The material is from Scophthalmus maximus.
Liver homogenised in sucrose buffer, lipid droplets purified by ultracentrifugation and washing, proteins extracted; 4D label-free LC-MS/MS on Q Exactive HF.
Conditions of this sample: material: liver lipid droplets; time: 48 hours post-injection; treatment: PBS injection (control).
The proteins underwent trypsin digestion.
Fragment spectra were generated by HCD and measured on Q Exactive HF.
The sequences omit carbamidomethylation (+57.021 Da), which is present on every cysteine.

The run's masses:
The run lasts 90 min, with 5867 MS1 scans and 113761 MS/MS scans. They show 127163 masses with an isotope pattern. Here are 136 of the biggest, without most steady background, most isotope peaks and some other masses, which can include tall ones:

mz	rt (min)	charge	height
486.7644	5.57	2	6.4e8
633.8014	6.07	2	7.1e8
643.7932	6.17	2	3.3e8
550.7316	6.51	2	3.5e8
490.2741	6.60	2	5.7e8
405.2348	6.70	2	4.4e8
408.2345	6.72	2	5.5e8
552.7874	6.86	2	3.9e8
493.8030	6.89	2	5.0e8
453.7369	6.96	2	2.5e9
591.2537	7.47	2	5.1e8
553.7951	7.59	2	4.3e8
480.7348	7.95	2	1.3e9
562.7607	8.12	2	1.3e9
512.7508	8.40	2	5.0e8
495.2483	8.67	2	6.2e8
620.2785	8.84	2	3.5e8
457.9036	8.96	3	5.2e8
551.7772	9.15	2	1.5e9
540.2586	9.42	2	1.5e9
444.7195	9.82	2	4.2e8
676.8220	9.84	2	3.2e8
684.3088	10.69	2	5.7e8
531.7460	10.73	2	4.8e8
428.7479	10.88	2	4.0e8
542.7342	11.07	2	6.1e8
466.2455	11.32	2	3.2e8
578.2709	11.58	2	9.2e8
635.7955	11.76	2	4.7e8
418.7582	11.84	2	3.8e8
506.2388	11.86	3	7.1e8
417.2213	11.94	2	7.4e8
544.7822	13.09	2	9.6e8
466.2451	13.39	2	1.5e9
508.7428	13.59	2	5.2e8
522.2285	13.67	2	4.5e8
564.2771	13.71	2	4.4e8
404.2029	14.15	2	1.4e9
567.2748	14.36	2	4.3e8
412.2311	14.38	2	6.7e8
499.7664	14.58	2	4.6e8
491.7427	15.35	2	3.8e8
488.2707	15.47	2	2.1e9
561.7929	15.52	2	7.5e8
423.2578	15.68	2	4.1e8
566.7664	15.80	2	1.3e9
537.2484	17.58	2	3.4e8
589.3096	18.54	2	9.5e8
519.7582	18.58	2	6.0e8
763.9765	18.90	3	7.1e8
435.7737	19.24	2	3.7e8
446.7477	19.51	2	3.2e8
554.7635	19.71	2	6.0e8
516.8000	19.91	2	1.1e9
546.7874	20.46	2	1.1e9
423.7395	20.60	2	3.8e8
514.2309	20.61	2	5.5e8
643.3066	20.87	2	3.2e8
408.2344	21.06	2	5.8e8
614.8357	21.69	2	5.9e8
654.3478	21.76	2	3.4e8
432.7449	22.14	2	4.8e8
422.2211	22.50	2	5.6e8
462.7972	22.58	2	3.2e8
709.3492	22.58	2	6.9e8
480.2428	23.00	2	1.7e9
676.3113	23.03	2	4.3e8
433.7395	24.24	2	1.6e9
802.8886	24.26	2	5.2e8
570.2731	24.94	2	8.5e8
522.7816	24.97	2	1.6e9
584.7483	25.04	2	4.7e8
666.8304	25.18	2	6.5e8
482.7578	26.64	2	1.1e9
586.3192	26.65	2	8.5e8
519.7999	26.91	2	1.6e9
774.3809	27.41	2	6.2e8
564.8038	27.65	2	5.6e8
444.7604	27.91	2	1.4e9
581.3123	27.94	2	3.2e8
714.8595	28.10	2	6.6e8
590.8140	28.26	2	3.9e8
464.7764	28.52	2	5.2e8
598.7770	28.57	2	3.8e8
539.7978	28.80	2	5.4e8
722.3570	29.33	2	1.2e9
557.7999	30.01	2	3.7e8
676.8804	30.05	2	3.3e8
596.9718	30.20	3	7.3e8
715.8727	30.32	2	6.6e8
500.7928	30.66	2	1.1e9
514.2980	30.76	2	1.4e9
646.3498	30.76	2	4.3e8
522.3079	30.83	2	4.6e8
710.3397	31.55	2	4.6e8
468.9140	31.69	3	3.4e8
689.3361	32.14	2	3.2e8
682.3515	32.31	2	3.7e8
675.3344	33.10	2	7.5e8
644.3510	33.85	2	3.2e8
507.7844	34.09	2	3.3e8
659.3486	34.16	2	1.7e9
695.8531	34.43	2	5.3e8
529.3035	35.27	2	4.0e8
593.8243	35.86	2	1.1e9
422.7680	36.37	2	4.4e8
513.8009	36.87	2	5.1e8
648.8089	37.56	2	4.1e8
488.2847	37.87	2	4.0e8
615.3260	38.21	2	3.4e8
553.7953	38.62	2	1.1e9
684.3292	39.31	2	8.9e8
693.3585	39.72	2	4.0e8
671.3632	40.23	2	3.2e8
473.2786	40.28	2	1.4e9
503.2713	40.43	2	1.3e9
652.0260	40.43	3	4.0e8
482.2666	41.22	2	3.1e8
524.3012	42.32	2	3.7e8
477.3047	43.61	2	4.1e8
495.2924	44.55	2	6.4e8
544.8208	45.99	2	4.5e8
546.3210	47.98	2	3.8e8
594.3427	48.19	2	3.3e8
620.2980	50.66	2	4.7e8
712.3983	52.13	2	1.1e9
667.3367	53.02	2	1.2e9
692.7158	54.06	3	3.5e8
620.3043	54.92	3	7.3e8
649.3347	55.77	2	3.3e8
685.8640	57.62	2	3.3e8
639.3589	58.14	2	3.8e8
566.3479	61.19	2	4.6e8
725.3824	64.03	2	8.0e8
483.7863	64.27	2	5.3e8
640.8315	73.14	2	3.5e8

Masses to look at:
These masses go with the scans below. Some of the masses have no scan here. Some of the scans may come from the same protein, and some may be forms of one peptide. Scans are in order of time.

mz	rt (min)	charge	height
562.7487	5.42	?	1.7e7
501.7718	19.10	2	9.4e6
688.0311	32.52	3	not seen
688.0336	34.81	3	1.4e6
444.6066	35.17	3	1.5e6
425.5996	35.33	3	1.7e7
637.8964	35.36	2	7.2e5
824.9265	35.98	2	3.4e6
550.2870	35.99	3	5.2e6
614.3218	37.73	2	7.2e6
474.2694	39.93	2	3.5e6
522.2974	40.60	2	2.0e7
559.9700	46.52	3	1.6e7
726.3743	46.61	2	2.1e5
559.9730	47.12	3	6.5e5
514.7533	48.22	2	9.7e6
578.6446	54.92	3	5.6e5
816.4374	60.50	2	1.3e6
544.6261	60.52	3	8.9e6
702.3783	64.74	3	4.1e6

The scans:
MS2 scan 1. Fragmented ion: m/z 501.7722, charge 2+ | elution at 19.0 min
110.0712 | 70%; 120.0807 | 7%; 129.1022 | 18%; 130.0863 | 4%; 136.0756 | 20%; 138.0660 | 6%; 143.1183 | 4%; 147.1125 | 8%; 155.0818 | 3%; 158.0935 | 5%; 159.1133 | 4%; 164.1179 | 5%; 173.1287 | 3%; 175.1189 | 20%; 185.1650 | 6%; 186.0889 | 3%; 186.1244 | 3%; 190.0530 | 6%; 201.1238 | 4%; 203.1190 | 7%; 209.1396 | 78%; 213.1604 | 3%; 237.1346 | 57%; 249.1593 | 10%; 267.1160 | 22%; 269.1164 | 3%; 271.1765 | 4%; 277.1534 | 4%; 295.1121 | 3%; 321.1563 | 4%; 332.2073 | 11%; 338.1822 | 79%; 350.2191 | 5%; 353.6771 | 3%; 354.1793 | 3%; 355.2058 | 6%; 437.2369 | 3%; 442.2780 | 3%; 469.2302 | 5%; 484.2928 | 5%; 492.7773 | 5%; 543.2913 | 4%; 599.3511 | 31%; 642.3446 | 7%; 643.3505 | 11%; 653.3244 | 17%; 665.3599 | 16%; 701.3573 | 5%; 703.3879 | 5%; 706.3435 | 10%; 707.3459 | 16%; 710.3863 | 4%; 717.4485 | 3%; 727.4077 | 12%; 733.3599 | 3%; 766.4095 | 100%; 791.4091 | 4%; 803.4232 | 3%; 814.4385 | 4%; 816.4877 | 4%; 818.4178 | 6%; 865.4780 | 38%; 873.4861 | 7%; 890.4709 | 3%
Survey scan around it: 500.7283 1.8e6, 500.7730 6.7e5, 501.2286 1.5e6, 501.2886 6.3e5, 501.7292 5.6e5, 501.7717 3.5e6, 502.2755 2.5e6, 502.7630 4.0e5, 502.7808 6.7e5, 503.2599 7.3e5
Identified fragments:
175.1189: y1
338.1822: y2
653.3244: y5
766.4095: y6
865.4780: y7
237.1346: b2
350.2191: b3
665.3599: b6
158.0935: y1-NH3
321.1563: y2-NH3
332.2073: b3-H2O
209.1396: a2
173.1287: int(LS-CO)
185.1650: int(VL-CO)
201.1238: int(LS)
213.1604: int(VL)
110.0712: H immonium
136.0756: Y immonium
Proposed sequence: HVLSLDYR
Chance of being right: 0.98
Source protein: Putative monoacylglycerol lipase ABHD12-like isoform 3 (LOC118285888, A0A2U9CIS9)

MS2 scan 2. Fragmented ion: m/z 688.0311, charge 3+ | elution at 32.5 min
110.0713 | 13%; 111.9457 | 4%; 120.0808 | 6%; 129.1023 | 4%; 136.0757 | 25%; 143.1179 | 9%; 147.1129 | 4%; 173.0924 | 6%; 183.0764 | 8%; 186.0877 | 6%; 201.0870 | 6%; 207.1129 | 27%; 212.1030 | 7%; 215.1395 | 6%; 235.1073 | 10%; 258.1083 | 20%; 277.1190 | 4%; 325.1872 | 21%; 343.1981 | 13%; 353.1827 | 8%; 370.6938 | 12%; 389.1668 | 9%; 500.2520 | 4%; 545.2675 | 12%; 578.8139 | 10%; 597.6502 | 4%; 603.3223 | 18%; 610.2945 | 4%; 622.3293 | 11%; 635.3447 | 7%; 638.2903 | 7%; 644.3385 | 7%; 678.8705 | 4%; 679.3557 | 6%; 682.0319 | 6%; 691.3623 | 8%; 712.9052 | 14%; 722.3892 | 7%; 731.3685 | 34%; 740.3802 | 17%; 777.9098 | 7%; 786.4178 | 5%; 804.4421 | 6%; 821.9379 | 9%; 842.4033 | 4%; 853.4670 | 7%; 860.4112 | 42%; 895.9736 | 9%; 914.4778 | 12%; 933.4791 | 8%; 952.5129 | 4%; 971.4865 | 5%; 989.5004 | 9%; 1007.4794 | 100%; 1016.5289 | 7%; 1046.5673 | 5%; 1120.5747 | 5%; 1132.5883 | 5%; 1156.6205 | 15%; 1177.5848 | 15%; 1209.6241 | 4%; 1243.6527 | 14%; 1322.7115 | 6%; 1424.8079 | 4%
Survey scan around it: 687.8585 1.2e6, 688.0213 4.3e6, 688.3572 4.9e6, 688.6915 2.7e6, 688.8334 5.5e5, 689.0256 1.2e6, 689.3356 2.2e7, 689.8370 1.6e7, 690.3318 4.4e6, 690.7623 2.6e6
Identified fragments:
603.3223: y6
740.3802: y7
370.6938: y7++
853.4670: y8
1016.5289: y9
1424.8079: y13
712.9052: y13++
895.9736: y17++
597.6502: y17+++
952.5129: y18++
635.3447: y18+++
638.2903: b7
933.4791: b10
1046.5673: b11
1209.6241: b12
1322.7115: b13
500.2520: y9-NH3++
610.2945: a7
682.0319: prec-H2O+++
110.0713: H immonium
136.0757: Y immonium
Proposed sequence: GTLGDGHPVVIYLHGNVGTR
Chance of being right: 0.90
Source protein: Putative monoacylglycerol lipase ABHD12-like isoform 3 (LOC118285888, A0A2U9CIS9)

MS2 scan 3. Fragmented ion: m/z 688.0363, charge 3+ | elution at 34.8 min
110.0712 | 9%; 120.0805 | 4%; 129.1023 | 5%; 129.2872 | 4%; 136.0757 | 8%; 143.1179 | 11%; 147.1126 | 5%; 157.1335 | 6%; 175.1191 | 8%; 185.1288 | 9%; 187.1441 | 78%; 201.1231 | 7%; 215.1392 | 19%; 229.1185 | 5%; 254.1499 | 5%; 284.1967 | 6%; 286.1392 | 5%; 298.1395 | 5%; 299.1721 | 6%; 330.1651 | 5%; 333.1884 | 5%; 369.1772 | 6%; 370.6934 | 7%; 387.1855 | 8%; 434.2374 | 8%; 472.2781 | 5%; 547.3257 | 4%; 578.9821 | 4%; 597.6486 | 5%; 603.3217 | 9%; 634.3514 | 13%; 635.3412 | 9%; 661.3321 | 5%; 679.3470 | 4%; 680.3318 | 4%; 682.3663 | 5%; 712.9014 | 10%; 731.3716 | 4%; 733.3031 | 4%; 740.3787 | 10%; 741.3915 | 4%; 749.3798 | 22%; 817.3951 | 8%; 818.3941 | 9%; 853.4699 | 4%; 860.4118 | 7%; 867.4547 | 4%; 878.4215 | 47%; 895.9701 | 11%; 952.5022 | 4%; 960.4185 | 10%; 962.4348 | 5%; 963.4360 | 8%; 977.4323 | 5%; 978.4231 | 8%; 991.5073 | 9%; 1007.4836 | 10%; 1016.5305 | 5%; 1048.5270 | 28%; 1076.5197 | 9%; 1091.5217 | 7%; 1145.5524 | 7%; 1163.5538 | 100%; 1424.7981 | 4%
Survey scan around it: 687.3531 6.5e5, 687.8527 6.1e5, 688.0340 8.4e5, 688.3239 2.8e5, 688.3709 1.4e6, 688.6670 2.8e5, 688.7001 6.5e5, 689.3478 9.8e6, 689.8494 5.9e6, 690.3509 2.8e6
Same precursor as scan 2, but 2 min later. The peaks in common include that scan's y8, y9, y13, y13++, y17++, y17+++, y18++ and y18+++.
Identified fragments:
175.1191: y1
333.1884: y3
603.3217: y6
740.3787: y7
370.6934: y7++
853.4699: y8
1016.5305: y9
1424.7981: y13
712.9014: y13++
867.4547: y16++
895.9701: y17++
597.6486: y17+++
952.5022: y18++
635.3412: y18+++
254.1499: b3-H2O
682.3663: prec-NH3+++
110.0712: H immonium
136.0757: Y immonium
Proposed sequence: GTLGDGHPVVIYLHGNVGTR
Chance of being right: 0.99
Source protein: Putative monoacylglycerol lipase ABHD12-like isoform 3 (LOC118285888, A0A2U9CIS9)

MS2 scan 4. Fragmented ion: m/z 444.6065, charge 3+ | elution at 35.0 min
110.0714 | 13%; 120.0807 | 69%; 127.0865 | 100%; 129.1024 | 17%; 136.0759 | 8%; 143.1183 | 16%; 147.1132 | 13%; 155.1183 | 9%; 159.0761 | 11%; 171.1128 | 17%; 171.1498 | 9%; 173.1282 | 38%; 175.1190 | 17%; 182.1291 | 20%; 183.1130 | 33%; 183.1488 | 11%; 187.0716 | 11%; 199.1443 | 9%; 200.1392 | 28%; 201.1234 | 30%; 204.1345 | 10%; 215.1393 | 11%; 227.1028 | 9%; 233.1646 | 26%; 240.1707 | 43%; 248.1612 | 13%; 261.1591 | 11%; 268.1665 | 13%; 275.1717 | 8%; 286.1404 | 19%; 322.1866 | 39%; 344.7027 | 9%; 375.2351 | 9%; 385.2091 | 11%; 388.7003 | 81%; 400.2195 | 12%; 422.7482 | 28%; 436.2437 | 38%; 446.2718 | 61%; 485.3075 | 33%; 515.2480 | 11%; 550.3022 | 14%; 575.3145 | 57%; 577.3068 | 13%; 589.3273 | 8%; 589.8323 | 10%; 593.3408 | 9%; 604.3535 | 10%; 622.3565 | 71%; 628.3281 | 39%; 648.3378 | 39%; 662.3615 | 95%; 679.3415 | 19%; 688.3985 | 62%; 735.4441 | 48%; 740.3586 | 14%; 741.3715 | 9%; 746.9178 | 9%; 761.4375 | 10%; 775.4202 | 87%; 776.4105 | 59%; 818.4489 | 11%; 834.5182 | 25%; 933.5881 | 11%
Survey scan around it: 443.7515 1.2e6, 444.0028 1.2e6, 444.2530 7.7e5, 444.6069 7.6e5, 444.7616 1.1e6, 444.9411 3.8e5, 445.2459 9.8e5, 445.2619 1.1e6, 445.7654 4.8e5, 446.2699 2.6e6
Identified fragments: nothing assigned
Proposed sequence: no reliable match

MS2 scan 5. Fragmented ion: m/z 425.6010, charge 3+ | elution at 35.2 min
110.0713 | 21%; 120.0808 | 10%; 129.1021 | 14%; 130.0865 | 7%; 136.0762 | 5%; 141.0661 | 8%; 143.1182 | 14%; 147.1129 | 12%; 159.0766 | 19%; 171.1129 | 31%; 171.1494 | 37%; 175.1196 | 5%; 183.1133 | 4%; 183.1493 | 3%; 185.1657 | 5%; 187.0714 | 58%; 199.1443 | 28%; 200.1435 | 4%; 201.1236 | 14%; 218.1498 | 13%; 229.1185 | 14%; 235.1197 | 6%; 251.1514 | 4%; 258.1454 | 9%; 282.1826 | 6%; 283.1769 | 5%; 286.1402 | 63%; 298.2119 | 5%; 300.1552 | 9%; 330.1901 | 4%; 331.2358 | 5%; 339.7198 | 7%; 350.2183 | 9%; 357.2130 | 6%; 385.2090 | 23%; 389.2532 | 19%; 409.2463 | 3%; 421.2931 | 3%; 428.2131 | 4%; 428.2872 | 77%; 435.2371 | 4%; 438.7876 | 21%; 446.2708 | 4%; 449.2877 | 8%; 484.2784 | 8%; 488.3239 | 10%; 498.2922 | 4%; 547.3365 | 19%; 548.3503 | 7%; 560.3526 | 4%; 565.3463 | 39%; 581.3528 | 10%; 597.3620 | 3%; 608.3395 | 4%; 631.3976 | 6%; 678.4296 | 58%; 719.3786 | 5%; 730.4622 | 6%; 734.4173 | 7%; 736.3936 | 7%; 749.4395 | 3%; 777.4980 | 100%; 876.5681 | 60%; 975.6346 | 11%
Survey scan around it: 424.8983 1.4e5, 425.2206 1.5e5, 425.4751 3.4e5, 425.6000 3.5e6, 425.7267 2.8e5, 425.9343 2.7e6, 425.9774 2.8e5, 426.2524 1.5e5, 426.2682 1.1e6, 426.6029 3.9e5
Identified fragments:
147.1129: y1
218.1498: y2
331.2358: y3
428.2872: y4
565.3463: y5
283.1769: y5++
678.4296: y6
339.7198: y6++
777.4980: y7
389.2532: y7++
876.5681: y8
438.7876: y8++
975.6346: y9
488.3239: y9++
581.3528: y11++
171.1129: b2
300.1552: b3
498.2922: b5
597.3620: b6
129.1021: y1-H2O
130.0865: y1-NH3
201.1236: y2-NH3
143.1182: a2
159.0766: int(GE-CO)
171.1494: int(VV-CO)
187.0714: int(GE)
199.1443: int(VV)
229.1185: int(EV)
235.1197: int(HP)
251.1514: int(IH)
282.1826: int(PLA)
286.1402: int(GEV)
298.2119: int(VVV)
350.2183: int(VIH)
385.2090: int(GEVV)
449.2877: int(VVIH)
110.0713: H immonium
Proposed sequence: IGEVVVIHPLAK
Chance of being right: 0.99
Source protein: Putative monoacylglycerol lipase ABHD12-like isoform 3 (LOC118285888, A0A2U9CIS9)

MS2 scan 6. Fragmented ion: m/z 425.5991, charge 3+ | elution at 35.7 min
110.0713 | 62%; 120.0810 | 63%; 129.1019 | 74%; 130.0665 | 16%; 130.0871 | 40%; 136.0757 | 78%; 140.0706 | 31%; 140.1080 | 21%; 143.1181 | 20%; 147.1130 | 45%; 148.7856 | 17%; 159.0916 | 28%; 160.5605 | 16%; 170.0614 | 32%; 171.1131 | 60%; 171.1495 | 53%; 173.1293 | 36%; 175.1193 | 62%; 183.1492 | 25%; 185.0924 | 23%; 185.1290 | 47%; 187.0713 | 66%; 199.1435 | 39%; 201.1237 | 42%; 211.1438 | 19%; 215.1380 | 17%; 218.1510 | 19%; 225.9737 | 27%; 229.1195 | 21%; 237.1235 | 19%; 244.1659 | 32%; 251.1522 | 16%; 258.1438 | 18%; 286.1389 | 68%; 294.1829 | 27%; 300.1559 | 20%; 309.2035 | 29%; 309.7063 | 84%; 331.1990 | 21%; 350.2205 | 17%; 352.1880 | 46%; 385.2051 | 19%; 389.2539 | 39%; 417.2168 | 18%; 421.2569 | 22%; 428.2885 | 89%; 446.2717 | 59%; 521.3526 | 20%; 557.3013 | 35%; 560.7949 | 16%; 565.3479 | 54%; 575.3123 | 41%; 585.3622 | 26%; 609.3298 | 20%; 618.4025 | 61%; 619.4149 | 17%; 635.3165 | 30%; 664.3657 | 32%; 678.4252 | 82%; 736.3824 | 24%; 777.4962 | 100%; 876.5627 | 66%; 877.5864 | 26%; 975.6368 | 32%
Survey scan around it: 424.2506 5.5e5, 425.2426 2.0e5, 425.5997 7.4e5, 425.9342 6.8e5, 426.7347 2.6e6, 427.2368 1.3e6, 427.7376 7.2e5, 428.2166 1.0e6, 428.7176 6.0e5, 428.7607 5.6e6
Same precursor as scan 5 and at about the same time. The peaks in common include scan 5's y2, y4, y5, y6, y7, y7++, y8 and y9.
Identified fragments:
147.1130: y1
218.1510: y2
428.2885: y4
565.3479: y5
678.4252: y6
777.4962: y7
389.2539: y7++
876.5627: y8
975.6368: y9
171.1131: b2
300.1559: b3
129.1019: y1-H2O
130.0871: y1-NH3
201.1237: y2-NH3
143.1181: a2
286.1389: int(GEV)
350.2205: int(VIH)
110.0713: H immonium
Proposed sequence: IGEVVVIHPLAK
Chance of being right: 0.99
Source protein: Putative monoacylglycerol lipase ABHD12-like isoform 3 (LOC118285888, A0A2U9CIS9)

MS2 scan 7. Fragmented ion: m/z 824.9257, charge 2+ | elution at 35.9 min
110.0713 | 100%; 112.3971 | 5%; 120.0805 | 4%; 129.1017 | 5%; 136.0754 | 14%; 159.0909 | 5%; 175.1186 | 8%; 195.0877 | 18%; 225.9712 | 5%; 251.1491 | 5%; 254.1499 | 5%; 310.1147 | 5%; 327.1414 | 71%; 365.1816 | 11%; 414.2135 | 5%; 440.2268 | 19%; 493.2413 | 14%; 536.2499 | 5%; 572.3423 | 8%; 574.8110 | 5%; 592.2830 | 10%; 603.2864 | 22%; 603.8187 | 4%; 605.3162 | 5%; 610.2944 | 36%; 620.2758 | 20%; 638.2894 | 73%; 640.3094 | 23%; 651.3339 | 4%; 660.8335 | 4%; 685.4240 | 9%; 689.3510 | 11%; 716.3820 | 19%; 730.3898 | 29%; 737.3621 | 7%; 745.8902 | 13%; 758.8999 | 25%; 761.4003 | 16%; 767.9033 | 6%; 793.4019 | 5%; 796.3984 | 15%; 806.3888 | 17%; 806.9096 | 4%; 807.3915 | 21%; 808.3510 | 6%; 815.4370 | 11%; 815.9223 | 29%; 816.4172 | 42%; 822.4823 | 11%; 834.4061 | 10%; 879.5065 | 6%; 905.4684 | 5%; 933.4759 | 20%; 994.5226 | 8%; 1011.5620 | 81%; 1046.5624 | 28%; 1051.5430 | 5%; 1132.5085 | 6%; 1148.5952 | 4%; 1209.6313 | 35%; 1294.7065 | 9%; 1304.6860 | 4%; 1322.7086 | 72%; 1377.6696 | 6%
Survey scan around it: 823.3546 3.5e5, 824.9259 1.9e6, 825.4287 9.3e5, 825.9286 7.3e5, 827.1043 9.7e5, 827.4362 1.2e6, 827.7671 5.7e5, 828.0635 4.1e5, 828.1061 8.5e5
Against scan 2, the neutral mass is about 413.23 Da lighter. The peaks in common include that scan's b7, b10, b11, b12 and b13. Shifted by that mass, divided by the ion's charge: that scan's y7 to 327.1414 (y3 here), y8 to 440.2268 (y4 here), y9 to 603.2864 (y5 here), y13 to 1011.5620 (y9 here), y17++ to 689.3510 (y13++ here).
Identified fragments:
327.1414: y3
440.2268: y4
603.2864: y5
716.3820: y6
815.4370: y7
1011.5620: y9
574.8110: y10++
660.8335: y12++
1377.6696: y13
689.3510: y13++
745.8902: y14++
638.2894: b7
834.4061: b9
933.4759: b10
1046.5624: b11
1209.6313: b12
605.3162: b12++
1322.7086: b13
730.3898: b14++
758.8999: b15++
310.1147: y3-NH3
994.5226: y9-NH3
254.1499: b3-H2O
620.2758: b7-H2O
1304.6860: b13-H2O
610.2944: a7
1294.7065: a13
815.9223: prec-H2O++
816.4172: prec-NH3++
195.0877: int(GH)
251.1491: int(LH)
414.2135: int(YLH)
572.3423: int(PVVIY)
685.4240: int(PVVIYL)
110.0713: H immonium
136.0754: Y immonium
Proposed sequence: GTLGDGHPVVIYLHGN
Chance of being right: 0.99
Source protein: Putative monoacylglycerol lipase ABHD12-like isoform 3 (LOC118285888, A0A2U9CIS9)

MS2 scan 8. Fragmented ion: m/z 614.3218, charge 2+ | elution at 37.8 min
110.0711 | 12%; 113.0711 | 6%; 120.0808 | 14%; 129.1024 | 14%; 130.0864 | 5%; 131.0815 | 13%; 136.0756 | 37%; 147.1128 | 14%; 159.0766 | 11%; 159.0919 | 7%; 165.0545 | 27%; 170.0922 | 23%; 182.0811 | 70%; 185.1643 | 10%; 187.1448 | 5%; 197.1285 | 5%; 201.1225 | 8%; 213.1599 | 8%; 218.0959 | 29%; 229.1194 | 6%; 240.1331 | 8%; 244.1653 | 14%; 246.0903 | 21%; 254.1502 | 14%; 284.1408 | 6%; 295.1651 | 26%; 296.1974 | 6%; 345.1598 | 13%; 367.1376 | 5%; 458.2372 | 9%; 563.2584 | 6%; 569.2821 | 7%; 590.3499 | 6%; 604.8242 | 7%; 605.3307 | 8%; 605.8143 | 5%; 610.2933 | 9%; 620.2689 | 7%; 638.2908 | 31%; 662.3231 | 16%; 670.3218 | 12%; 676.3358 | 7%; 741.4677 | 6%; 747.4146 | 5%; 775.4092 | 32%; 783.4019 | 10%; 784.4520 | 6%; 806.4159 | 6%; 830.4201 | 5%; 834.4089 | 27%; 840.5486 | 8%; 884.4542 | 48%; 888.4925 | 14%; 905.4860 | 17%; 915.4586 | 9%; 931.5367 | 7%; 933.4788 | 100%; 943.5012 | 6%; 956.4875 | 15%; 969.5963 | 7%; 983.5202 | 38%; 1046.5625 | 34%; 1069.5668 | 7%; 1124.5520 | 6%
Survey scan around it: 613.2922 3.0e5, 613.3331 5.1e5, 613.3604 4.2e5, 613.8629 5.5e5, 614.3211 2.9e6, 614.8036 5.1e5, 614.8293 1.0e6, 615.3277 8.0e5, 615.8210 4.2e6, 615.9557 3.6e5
Against scan 7, the neutral mass is about 421.21 Da lighter. The peaks in common include that scan's b7, b9, b10 and b11. Moved by the same mass: that scan's y5 to 182.0811 (y1 here), y9 to 590.3499 (y5 here).
Identified fragments:
182.0811: y1
295.1651: y2
590.3499: y5
956.4875: y9
1069.5668: y10
159.0766: b2
638.2908: b7
834.4089: b9
933.4788: b10
1046.5625: b11
254.1502: b3-H2O
458.2372: b10-H2O++
131.0815: a2
244.1653: a3
610.2933: a7
806.4159: a9
905.4860: a10
605.8143: prec-NH3++
185.1643: int(VI-CO)
197.1285: int(PV)
213.1599: int(VI)
296.1974: int(PVV)
367.1376: int(GDGH)
110.0711: H immonium
136.0756: Y immonium
Proposed sequence: GTLGDGHPVVIY
Chance of being right: 0.99
Source protein: Putative monoacylglycerol lipase ABHD12-like isoform 3 (LOC118285888, A0A2U9CIS9)

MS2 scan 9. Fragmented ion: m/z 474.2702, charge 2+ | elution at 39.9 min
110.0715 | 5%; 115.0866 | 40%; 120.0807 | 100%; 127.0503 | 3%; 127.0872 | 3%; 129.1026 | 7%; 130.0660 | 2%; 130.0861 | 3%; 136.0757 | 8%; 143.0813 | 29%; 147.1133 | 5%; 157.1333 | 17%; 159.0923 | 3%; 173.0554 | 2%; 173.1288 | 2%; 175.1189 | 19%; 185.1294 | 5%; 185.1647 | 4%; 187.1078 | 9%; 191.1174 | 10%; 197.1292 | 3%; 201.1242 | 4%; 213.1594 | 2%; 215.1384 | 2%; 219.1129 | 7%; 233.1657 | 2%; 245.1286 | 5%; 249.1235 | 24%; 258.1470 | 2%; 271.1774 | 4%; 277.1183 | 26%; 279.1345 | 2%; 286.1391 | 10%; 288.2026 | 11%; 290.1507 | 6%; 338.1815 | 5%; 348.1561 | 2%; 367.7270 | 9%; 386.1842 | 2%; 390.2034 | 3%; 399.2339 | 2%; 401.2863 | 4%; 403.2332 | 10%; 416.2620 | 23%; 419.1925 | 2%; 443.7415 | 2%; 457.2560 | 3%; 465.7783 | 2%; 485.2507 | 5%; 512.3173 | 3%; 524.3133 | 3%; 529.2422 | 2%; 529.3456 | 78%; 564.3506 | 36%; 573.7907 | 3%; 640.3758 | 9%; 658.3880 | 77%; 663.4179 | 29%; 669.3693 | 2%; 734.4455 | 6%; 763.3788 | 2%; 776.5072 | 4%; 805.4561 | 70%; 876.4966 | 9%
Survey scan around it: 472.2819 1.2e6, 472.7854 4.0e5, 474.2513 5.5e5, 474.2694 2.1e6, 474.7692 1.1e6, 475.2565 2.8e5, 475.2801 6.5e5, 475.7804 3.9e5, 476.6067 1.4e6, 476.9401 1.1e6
Identified fragments:
175.1189: y1
288.2026: y2
416.2620: y3
529.3456: y4
658.3880: y5
805.4561: y6
403.2332: y6++
876.4966: y7
143.0813: b2
290.1507: b3
419.1925: b4
271.1774: y2-NH3
399.2339: y3-NH3
512.3173: y4-NH3
640.3758: y5-H2O
115.0866: a2
191.1174: int(AF-CO)
219.1129: int(AF)
249.1235: int(FE-CO)
277.1183: int(FE)
348.1561: int(AFE)
390.2034: int(FEL)
120.0807: F immonium
Proposed sequence: AAFELQLR
Chance of being right: 0.99
Source protein: Putative monoacylglycerol lipase ABHD12-like isoform 3 (LOC118285888, A0A2U9CIS9)

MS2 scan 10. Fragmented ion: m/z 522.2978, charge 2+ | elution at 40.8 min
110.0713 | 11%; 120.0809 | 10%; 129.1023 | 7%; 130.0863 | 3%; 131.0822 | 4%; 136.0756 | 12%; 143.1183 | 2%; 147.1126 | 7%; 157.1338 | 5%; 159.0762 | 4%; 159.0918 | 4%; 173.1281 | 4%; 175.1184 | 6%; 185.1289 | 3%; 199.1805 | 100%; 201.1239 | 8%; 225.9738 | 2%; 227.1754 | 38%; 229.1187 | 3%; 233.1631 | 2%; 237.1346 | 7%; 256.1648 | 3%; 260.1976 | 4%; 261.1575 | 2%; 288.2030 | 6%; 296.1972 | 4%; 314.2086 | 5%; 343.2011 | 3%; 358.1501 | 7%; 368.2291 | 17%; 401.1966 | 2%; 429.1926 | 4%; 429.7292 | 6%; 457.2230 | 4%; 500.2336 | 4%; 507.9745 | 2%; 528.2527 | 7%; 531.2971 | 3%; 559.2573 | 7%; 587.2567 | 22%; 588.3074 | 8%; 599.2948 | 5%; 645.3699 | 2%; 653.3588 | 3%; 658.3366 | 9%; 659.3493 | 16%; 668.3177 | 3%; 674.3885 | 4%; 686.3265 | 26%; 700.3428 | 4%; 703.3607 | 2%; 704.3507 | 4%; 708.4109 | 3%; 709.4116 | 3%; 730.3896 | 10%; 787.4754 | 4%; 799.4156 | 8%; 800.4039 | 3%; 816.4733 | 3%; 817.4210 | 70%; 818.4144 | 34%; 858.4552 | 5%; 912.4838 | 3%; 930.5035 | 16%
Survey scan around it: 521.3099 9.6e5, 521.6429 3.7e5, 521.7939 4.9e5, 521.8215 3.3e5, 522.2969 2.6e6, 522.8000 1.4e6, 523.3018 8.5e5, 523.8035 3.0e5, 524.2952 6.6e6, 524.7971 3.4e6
Identified fragments:
368.2291: y3
531.2971: y4
588.3074: y5
659.3493: y6
730.3896: y7
817.4210: y8
930.5035: y9
227.1754: b2
314.2086: b3
912.4838: b9
799.4156: y8-H2O
296.1972: b3-H2O
199.1805: a2
131.0822: int(SA-CO)
159.0762: int(SA)
173.1281: int(LS-CO)
201.1239: int(LS)
237.1346: int(HV)
358.1501: int(GYH)
110.0713: H immonium
136.0756: Y immonium
Proposed sequence: ILSAAGYHVL
Chance of being right: 0.99
Source protein: Putative monoacylglycerol lipase ABHD12-like isoform 3 (LOC118285888, A0A2U9CIS9)

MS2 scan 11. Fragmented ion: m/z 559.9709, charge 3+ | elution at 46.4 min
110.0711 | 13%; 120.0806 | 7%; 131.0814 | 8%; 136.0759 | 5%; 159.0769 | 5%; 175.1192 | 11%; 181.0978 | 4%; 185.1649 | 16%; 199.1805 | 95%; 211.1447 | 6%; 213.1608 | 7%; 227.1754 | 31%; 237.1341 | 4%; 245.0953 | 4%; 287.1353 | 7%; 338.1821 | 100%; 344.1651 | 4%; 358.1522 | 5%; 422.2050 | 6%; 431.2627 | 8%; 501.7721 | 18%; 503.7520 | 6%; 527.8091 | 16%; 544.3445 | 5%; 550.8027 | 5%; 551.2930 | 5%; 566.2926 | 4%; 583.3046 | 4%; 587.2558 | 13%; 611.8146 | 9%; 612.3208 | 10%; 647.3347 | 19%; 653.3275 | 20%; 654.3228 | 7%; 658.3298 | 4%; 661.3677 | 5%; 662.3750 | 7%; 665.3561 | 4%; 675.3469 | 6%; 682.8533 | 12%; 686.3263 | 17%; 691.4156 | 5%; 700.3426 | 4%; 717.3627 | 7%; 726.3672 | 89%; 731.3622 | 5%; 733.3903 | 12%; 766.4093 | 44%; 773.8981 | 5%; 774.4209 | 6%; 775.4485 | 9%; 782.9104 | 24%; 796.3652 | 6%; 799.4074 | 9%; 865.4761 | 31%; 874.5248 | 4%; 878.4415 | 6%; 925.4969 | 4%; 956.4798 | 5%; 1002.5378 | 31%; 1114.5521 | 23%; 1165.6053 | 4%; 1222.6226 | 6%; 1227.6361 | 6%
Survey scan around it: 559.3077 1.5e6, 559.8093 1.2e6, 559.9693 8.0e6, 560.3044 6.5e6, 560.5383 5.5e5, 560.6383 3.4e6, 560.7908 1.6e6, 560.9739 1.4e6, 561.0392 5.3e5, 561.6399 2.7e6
Relative to scan 10, this peptide measures about 634.31 Da heavier. Recurring here: scan 10's b2. Shifted by that mass: scan 10's y3 to 1002.5378 (y8 here), y4 to 1165.6053 (y9 here), y5 to 1222.6226 (y10 here).
Identified fragments:
175.1192: y1
338.1821: y2
566.2926: y4
653.3275: y5
766.4093: y6
865.4761: y7
1002.5378: y8
501.7721: y8++
1165.6053: y9
583.3046: y9++
1222.6226: y10
611.8146: y10++
647.3347: y11++
682.8533: y12++
726.3672: y13++
782.9104: y14++
227.1754: b2
717.3627: y13-H2O++
773.8981: y14-H2O++
199.1805: a2
131.0814: int(SA-CO)
159.0769: int(SA)
185.1649: int(VL-CO)
213.1608: int(VL)
237.1341: int(HV)
287.1353: int(SAAG)
358.1522: int(GYH)
110.0711: H immonium
136.0759: Y immonium
612.3208: y10++ iso1
Proposed sequence: ILSAAGYHVLSLDYR
Chance of being right: 0.99
Source protein: Putative monoacylglycerol lipase ABHD12-like isoform 3 (LOC118285888, A0A2U9CIS9)

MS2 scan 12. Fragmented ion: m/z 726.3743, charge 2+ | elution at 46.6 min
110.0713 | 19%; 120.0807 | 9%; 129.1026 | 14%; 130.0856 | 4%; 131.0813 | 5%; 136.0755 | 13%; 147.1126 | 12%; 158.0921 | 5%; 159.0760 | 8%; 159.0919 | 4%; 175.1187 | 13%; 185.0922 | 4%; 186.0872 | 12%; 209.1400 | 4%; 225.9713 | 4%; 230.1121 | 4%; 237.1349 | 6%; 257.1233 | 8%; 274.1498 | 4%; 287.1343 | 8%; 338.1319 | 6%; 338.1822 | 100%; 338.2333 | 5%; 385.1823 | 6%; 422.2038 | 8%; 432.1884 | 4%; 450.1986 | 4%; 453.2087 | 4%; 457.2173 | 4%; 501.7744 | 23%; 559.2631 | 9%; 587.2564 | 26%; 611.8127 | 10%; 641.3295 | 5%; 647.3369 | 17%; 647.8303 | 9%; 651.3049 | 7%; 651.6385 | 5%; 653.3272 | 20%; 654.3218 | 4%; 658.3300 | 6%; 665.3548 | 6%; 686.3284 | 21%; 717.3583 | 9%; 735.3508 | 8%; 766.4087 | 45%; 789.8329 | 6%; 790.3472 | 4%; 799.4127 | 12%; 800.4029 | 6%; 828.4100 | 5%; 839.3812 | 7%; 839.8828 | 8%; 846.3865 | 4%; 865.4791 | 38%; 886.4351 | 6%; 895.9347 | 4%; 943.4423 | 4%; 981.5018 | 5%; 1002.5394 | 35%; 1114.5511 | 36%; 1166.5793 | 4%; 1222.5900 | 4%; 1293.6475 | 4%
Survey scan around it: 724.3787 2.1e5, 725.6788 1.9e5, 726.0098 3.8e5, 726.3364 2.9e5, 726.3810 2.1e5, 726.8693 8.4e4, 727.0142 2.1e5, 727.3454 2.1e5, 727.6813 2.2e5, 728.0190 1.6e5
Compared with scan 11, this peptide measures about 226.16 Da lighter. The peaks in common include that scan's y2, y5, y6, y7, y8, y8++, y10++ and y11++.
Identified fragments:
175.1187: y1
338.1822: y2
453.2087: y3
653.3272: y5
766.4087: y6
865.4791: y7
1002.5394: y8
501.7744: y8++
611.8127: y10++
1293.6475: y11
647.3369: y11++
159.0760: b2
230.1121: b3
287.1343: b4
450.1986: b5
587.2564: b6
686.3284: b7
799.4127: b8
886.4351: b9
1114.5511: b11
158.0921: y1-NH3
432.1884: b5-H2O
981.5018: b10-H2O
131.0813: a2
422.2038: a5
559.2631: a6
658.3300: a7
717.3583: prec-H2O++
209.1400: int(HV-CO)
237.1349: int(HV)
457.2173: int(GYHV)
110.0713: H immonium
136.0755: Y immonium
Proposed sequence: SAAGYHVLSLDYR
Chance of being right: 0.90
Source protein: Putative monoacylglycerol lipase ABHD12-like isoform 3 (LOC118285888, A0A2U9CIS9)

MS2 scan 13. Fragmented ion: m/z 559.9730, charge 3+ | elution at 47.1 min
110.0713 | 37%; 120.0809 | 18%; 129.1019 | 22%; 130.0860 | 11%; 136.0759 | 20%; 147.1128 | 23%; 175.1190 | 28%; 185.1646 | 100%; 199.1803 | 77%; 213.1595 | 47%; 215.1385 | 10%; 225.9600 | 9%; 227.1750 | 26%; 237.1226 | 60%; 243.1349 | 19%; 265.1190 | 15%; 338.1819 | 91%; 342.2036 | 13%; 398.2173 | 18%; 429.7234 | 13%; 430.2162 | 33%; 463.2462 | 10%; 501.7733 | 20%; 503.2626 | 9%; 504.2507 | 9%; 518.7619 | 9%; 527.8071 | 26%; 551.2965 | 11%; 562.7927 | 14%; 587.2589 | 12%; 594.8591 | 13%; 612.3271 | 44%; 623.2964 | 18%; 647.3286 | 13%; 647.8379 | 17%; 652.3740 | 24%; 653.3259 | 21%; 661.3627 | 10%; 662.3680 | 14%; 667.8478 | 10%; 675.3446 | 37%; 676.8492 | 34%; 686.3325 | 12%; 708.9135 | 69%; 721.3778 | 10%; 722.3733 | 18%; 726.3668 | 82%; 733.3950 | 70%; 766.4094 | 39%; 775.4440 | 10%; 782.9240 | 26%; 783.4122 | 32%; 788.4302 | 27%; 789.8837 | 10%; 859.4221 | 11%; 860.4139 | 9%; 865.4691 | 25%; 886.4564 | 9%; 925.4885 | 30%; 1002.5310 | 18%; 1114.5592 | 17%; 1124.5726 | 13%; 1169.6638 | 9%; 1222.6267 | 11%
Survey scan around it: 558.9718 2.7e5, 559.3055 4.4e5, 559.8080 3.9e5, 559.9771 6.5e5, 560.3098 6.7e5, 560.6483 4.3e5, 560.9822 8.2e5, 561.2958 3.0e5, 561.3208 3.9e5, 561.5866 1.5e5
Same precursor as scan 11. Recurring here: scan 11's y5, y6, y7, y8, y8++, y10, y11++ and y13++.
Identified fragments:
175.1190: y1
338.1819: y2
653.3259: y5
766.4094: y6
865.4691: y7
1002.5310: y8
501.7733: y8++
1222.6267: y10
647.3286: y11++
726.3668: y13++
227.1750: b2
398.2173: b8-H2O++
199.1803: a2
110.0713: H immonium
136.0759: Y immonium
Proposed sequence: ILSAAGYHVLSLDYR
Chance of being right: 0.99
Source protein: Putative monoacylglycerol lipase ABHD12-like isoform 3 (LOC118285888, A0A2U9CIS9)

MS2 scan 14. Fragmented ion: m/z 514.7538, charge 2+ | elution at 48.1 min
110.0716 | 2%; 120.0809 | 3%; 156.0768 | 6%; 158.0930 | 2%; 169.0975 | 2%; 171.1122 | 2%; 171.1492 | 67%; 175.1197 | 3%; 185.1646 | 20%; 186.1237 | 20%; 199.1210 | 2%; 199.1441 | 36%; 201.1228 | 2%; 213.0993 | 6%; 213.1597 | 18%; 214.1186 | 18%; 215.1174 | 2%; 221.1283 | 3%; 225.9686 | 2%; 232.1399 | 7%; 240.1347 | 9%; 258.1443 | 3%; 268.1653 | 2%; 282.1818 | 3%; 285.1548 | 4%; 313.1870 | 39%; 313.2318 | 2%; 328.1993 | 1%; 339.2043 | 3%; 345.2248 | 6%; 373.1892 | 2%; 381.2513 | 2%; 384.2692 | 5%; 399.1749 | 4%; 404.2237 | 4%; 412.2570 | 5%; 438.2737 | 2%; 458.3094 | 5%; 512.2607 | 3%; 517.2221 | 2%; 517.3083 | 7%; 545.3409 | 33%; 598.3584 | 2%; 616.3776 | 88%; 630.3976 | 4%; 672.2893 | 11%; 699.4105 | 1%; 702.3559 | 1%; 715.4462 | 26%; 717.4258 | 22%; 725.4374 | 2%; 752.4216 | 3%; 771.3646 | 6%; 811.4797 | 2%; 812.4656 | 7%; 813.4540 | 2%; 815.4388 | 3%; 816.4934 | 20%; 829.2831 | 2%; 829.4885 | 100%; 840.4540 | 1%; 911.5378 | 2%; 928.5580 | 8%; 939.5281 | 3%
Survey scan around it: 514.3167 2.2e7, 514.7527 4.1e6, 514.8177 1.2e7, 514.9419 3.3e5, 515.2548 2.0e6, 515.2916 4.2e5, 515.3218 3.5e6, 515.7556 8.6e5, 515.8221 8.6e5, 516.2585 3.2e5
Identified fragments:
156.0768: y1
213.0993: y2
399.1749: y3
512.2607: y4
672.2893: y5
771.3646: y6
258.1443: b3
240.1347: b3-H2O
339.2043: b4-H2O
110.0716: H immonium
Proposed sequence: GSLVCLWGH
Chance of being right: 0.90
Source protein: Putative monoacylglycerol lipase ABHD12-like isoform 3 (LOC118285888, A0A2U9CIS9)

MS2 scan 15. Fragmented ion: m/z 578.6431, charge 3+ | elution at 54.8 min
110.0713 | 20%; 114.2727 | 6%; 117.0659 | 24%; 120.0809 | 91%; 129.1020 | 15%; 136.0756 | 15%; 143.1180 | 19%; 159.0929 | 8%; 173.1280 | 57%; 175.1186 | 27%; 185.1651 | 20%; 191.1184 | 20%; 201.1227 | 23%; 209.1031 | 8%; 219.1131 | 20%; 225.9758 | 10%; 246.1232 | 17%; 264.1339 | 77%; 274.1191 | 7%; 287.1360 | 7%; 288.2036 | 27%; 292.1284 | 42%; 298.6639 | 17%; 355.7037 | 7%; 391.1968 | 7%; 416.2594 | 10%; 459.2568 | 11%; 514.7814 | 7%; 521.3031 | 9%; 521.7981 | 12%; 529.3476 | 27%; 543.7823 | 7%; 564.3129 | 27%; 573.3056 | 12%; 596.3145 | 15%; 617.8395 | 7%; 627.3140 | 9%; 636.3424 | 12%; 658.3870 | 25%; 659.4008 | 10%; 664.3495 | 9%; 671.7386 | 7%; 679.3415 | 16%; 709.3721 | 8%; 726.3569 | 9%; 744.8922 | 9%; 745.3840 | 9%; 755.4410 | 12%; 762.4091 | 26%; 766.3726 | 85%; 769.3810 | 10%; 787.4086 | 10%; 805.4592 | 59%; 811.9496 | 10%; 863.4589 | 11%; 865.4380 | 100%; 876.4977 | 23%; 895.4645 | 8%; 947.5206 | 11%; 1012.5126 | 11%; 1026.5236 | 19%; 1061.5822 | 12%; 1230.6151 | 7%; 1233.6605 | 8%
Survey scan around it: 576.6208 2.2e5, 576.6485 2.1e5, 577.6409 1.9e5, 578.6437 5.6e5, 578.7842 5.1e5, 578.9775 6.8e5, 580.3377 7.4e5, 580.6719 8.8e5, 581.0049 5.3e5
Against scan 9, this peptide measures about 786.38 Da heavier. Shared peaks include scan 9's y1, y2, y3, y4, y5, y6 and y7.
Identified fragments:
175.1186: y1
288.2036: y2
416.2594: y3
529.3476: y4
658.3870: y5
805.4592: y6
876.4977: y7
947.5206: y8
1061.5822: y9
1233.6605: y11
201.1227: b2
787.4086: b9
573.3056: y10-NH3++
769.3810: b9-H2O
173.1280: a2
287.1360: int(ATN)
120.0809: F immonium
Proposed sequence: SLGSGVATNAAFELQLR
Chance of being right: 0.99
Source protein: Putative monoacylglycerol lipase ABHD12-like isoform 3 (LOC118285888, A0A2U9CIS9)

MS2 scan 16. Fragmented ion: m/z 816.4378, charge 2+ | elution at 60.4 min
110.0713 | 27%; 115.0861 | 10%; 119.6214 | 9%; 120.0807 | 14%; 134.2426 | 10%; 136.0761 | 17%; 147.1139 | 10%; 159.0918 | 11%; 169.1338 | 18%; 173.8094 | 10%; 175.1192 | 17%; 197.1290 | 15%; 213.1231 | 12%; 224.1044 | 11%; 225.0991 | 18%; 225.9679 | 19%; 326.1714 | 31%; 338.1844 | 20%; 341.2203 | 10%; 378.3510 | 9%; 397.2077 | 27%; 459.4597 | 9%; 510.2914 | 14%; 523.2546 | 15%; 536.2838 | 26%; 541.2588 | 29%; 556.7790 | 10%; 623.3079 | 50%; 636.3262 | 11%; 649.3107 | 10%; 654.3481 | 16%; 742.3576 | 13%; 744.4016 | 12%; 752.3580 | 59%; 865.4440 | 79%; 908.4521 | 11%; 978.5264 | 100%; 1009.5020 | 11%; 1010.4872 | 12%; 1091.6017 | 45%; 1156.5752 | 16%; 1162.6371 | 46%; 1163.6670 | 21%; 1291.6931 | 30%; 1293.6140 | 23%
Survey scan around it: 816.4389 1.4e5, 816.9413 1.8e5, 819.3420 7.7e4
Identified fragments:
175.1192: y1
536.2838: y4
623.3079: y5
752.3580: y6
865.4440: y7
978.5264: y8
1091.6017: y9
1162.6371: y10
1291.6931: y11
744.4016: y13++
541.2588: b6
654.3481: b7
224.1044: b3-H2O
523.2546: b6-H2O
636.3262: b7-H2O
169.1338: int(PV-CO)
197.1290: int(PV)
326.1714: int(PVE)
397.2077: int(PVEA)
510.2914: int(PVEAI)
136.0761: Y immonium
Proposed sequence: GSPVEAIILESPYTR
Chance of being right: 0.99
Source protein: Putative monoacylglycerol lipase ABHD12-like isoform 3 (LOC118285888, A0A2U9CIS9)

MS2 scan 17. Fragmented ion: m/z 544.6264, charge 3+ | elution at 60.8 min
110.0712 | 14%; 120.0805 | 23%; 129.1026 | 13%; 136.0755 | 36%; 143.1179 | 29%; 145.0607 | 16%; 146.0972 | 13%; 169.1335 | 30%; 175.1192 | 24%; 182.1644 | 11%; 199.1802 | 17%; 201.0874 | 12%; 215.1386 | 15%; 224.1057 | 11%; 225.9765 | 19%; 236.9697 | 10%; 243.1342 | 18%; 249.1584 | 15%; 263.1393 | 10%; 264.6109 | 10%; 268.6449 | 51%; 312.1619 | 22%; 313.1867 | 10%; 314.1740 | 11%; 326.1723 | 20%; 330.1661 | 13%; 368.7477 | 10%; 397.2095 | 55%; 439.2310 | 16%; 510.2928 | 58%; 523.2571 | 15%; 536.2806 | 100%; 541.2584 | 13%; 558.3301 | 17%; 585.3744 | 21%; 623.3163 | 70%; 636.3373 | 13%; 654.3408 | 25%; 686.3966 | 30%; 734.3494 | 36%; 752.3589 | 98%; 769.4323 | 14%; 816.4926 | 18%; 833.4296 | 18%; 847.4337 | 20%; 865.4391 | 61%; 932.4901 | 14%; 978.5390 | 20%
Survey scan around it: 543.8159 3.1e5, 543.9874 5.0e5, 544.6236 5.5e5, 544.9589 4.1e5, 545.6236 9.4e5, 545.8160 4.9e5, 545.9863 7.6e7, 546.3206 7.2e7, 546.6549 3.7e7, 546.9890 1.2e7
The same neutral mass as scan 16, at another charge and at about the same time. The peaks in common include that scan's b6, b7, y1, y4, y5, y6, y7 and y8.
Identified fragments:
175.1192: y1
439.2310: y3
536.2806: y4
268.6449: y4++
623.3163: y5
312.1619: y5++
752.3589: y6
865.4391: y7
978.5390: y8
145.0607: b2
541.2584: b6
654.3408: b7
734.3494: y6-H2O
847.4337: y7-H2O
224.1057: b3-H2O
523.2571: b6-H2O
636.3373: b7-H2O
201.0874: int(EA)
215.1386: int(LE-CO)
243.1342: int(LE)
314.1740: int(EAI)
326.1723: int(PVE)
330.1661: int(LES)
397.2095: int(PVEA)
510.2928: int(PVEAI)
136.0755: Y immonium
Proposed sequence: GSPVEAIILESPYTR
Chance of being right: 0.99
Source protein: Putative monoacylglycerol lipase ABHD12-like isoform 3 (LOC118285888, A0A2U9CIS9)

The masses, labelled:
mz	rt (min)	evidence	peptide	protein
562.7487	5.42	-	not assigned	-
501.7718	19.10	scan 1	HVLSLDYR	Putative monoacylglycerol lipase ABHD12-like isoform 3 (A0A2U9CIS9)
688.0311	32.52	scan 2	GTLGDGHPVVIYLHGNVGTR	Putative monoacylglycerol lipase ABHD12-like isoform 3 (A0A2U9CIS9)
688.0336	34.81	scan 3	GTLGDGHPVVIYLHGNVGTR	Putative monoacylglycerol lipase ABHD12-like isoform 3 (A0A2U9CIS9)
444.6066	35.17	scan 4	not assigned	-
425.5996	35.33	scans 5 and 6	IGEVVVIHPLAK	Putative monoacylglycerol lipase ABHD12-like isoform 3 (A0A2U9CIS9)
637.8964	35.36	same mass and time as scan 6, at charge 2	IGEVVVIHPLAK	Putative monoacylglycerol lipase ABHD12-like isoform 3 (A0A2U9CIS9)
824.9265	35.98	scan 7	GTLGDGHPVVIYLHGN	Putative monoacylglycerol lipase ABHD12-like isoform 3 (A0A2U9CIS9)
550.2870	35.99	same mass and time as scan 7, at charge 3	GTLGDGHPVVIYLHGN	Putative monoacylglycerol lipase ABHD12-like isoform 3 (A0A2U9CIS9)
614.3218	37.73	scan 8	GTLGDGHPVVIY	Putative monoacylglycerol lipase ABHD12-like isoform 3 (A0A2U9CIS9)
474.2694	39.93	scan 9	AAFELQLR	Putative monoacylglycerol lipase ABHD12-like isoform 3 (A0A2U9CIS9)
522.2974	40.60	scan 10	ILSAAGYHVL	Putative monoacylglycerol lipase ABHD12-like isoform 3 (A0A2U9CIS9)
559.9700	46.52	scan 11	ILSAAGYHVLSLDYR	Putative monoacylglycerol lipase ABHD12-like isoform 3 (A0A2U9CIS9)
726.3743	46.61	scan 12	SAAGYHVLSLDYR	Putative monoacylglycerol lipase ABHD12-like isoform 3 (A0A2U9CIS9)
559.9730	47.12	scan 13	ILSAAGYHVLSLDYR	Putative monoacylglycerol lipase ABHD12-like isoform 3 (A0A2U9CIS9)
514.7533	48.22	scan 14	GSLVCLWGH	Putative monoacylglycerol lipase ABHD12-like isoform 3 (A0A2U9CIS9)
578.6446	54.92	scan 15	SLGSGVATNAAFELQLR	Putative monoacylglycerol lipase ABHD12-like isoform 3 (A0A2U9CIS9)
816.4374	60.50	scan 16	GSPVEAIILESPYTR	Putative monoacylglycerol lipase ABHD12-like isoform 3 (A0A2U9CIS9)
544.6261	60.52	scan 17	GSPVEAIILESPYTR	Putative monoacylglycerol lipase ABHD12-like isoform 3 (A0A2U9CIS9)
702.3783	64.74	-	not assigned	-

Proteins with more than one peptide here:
- Scans 1, 2, 3, 5, 6, 7, 8, 9, 10, 11, 12, 13, 14, 15, 16 and 17: 12 peptides of Putative monoacylglycerol lipase ABHD12-like isoform 3 (LOC118285888, A0A2U9CIS9). These scans cover residues 90-109, 120-134 and 165-217 of its 324 residues.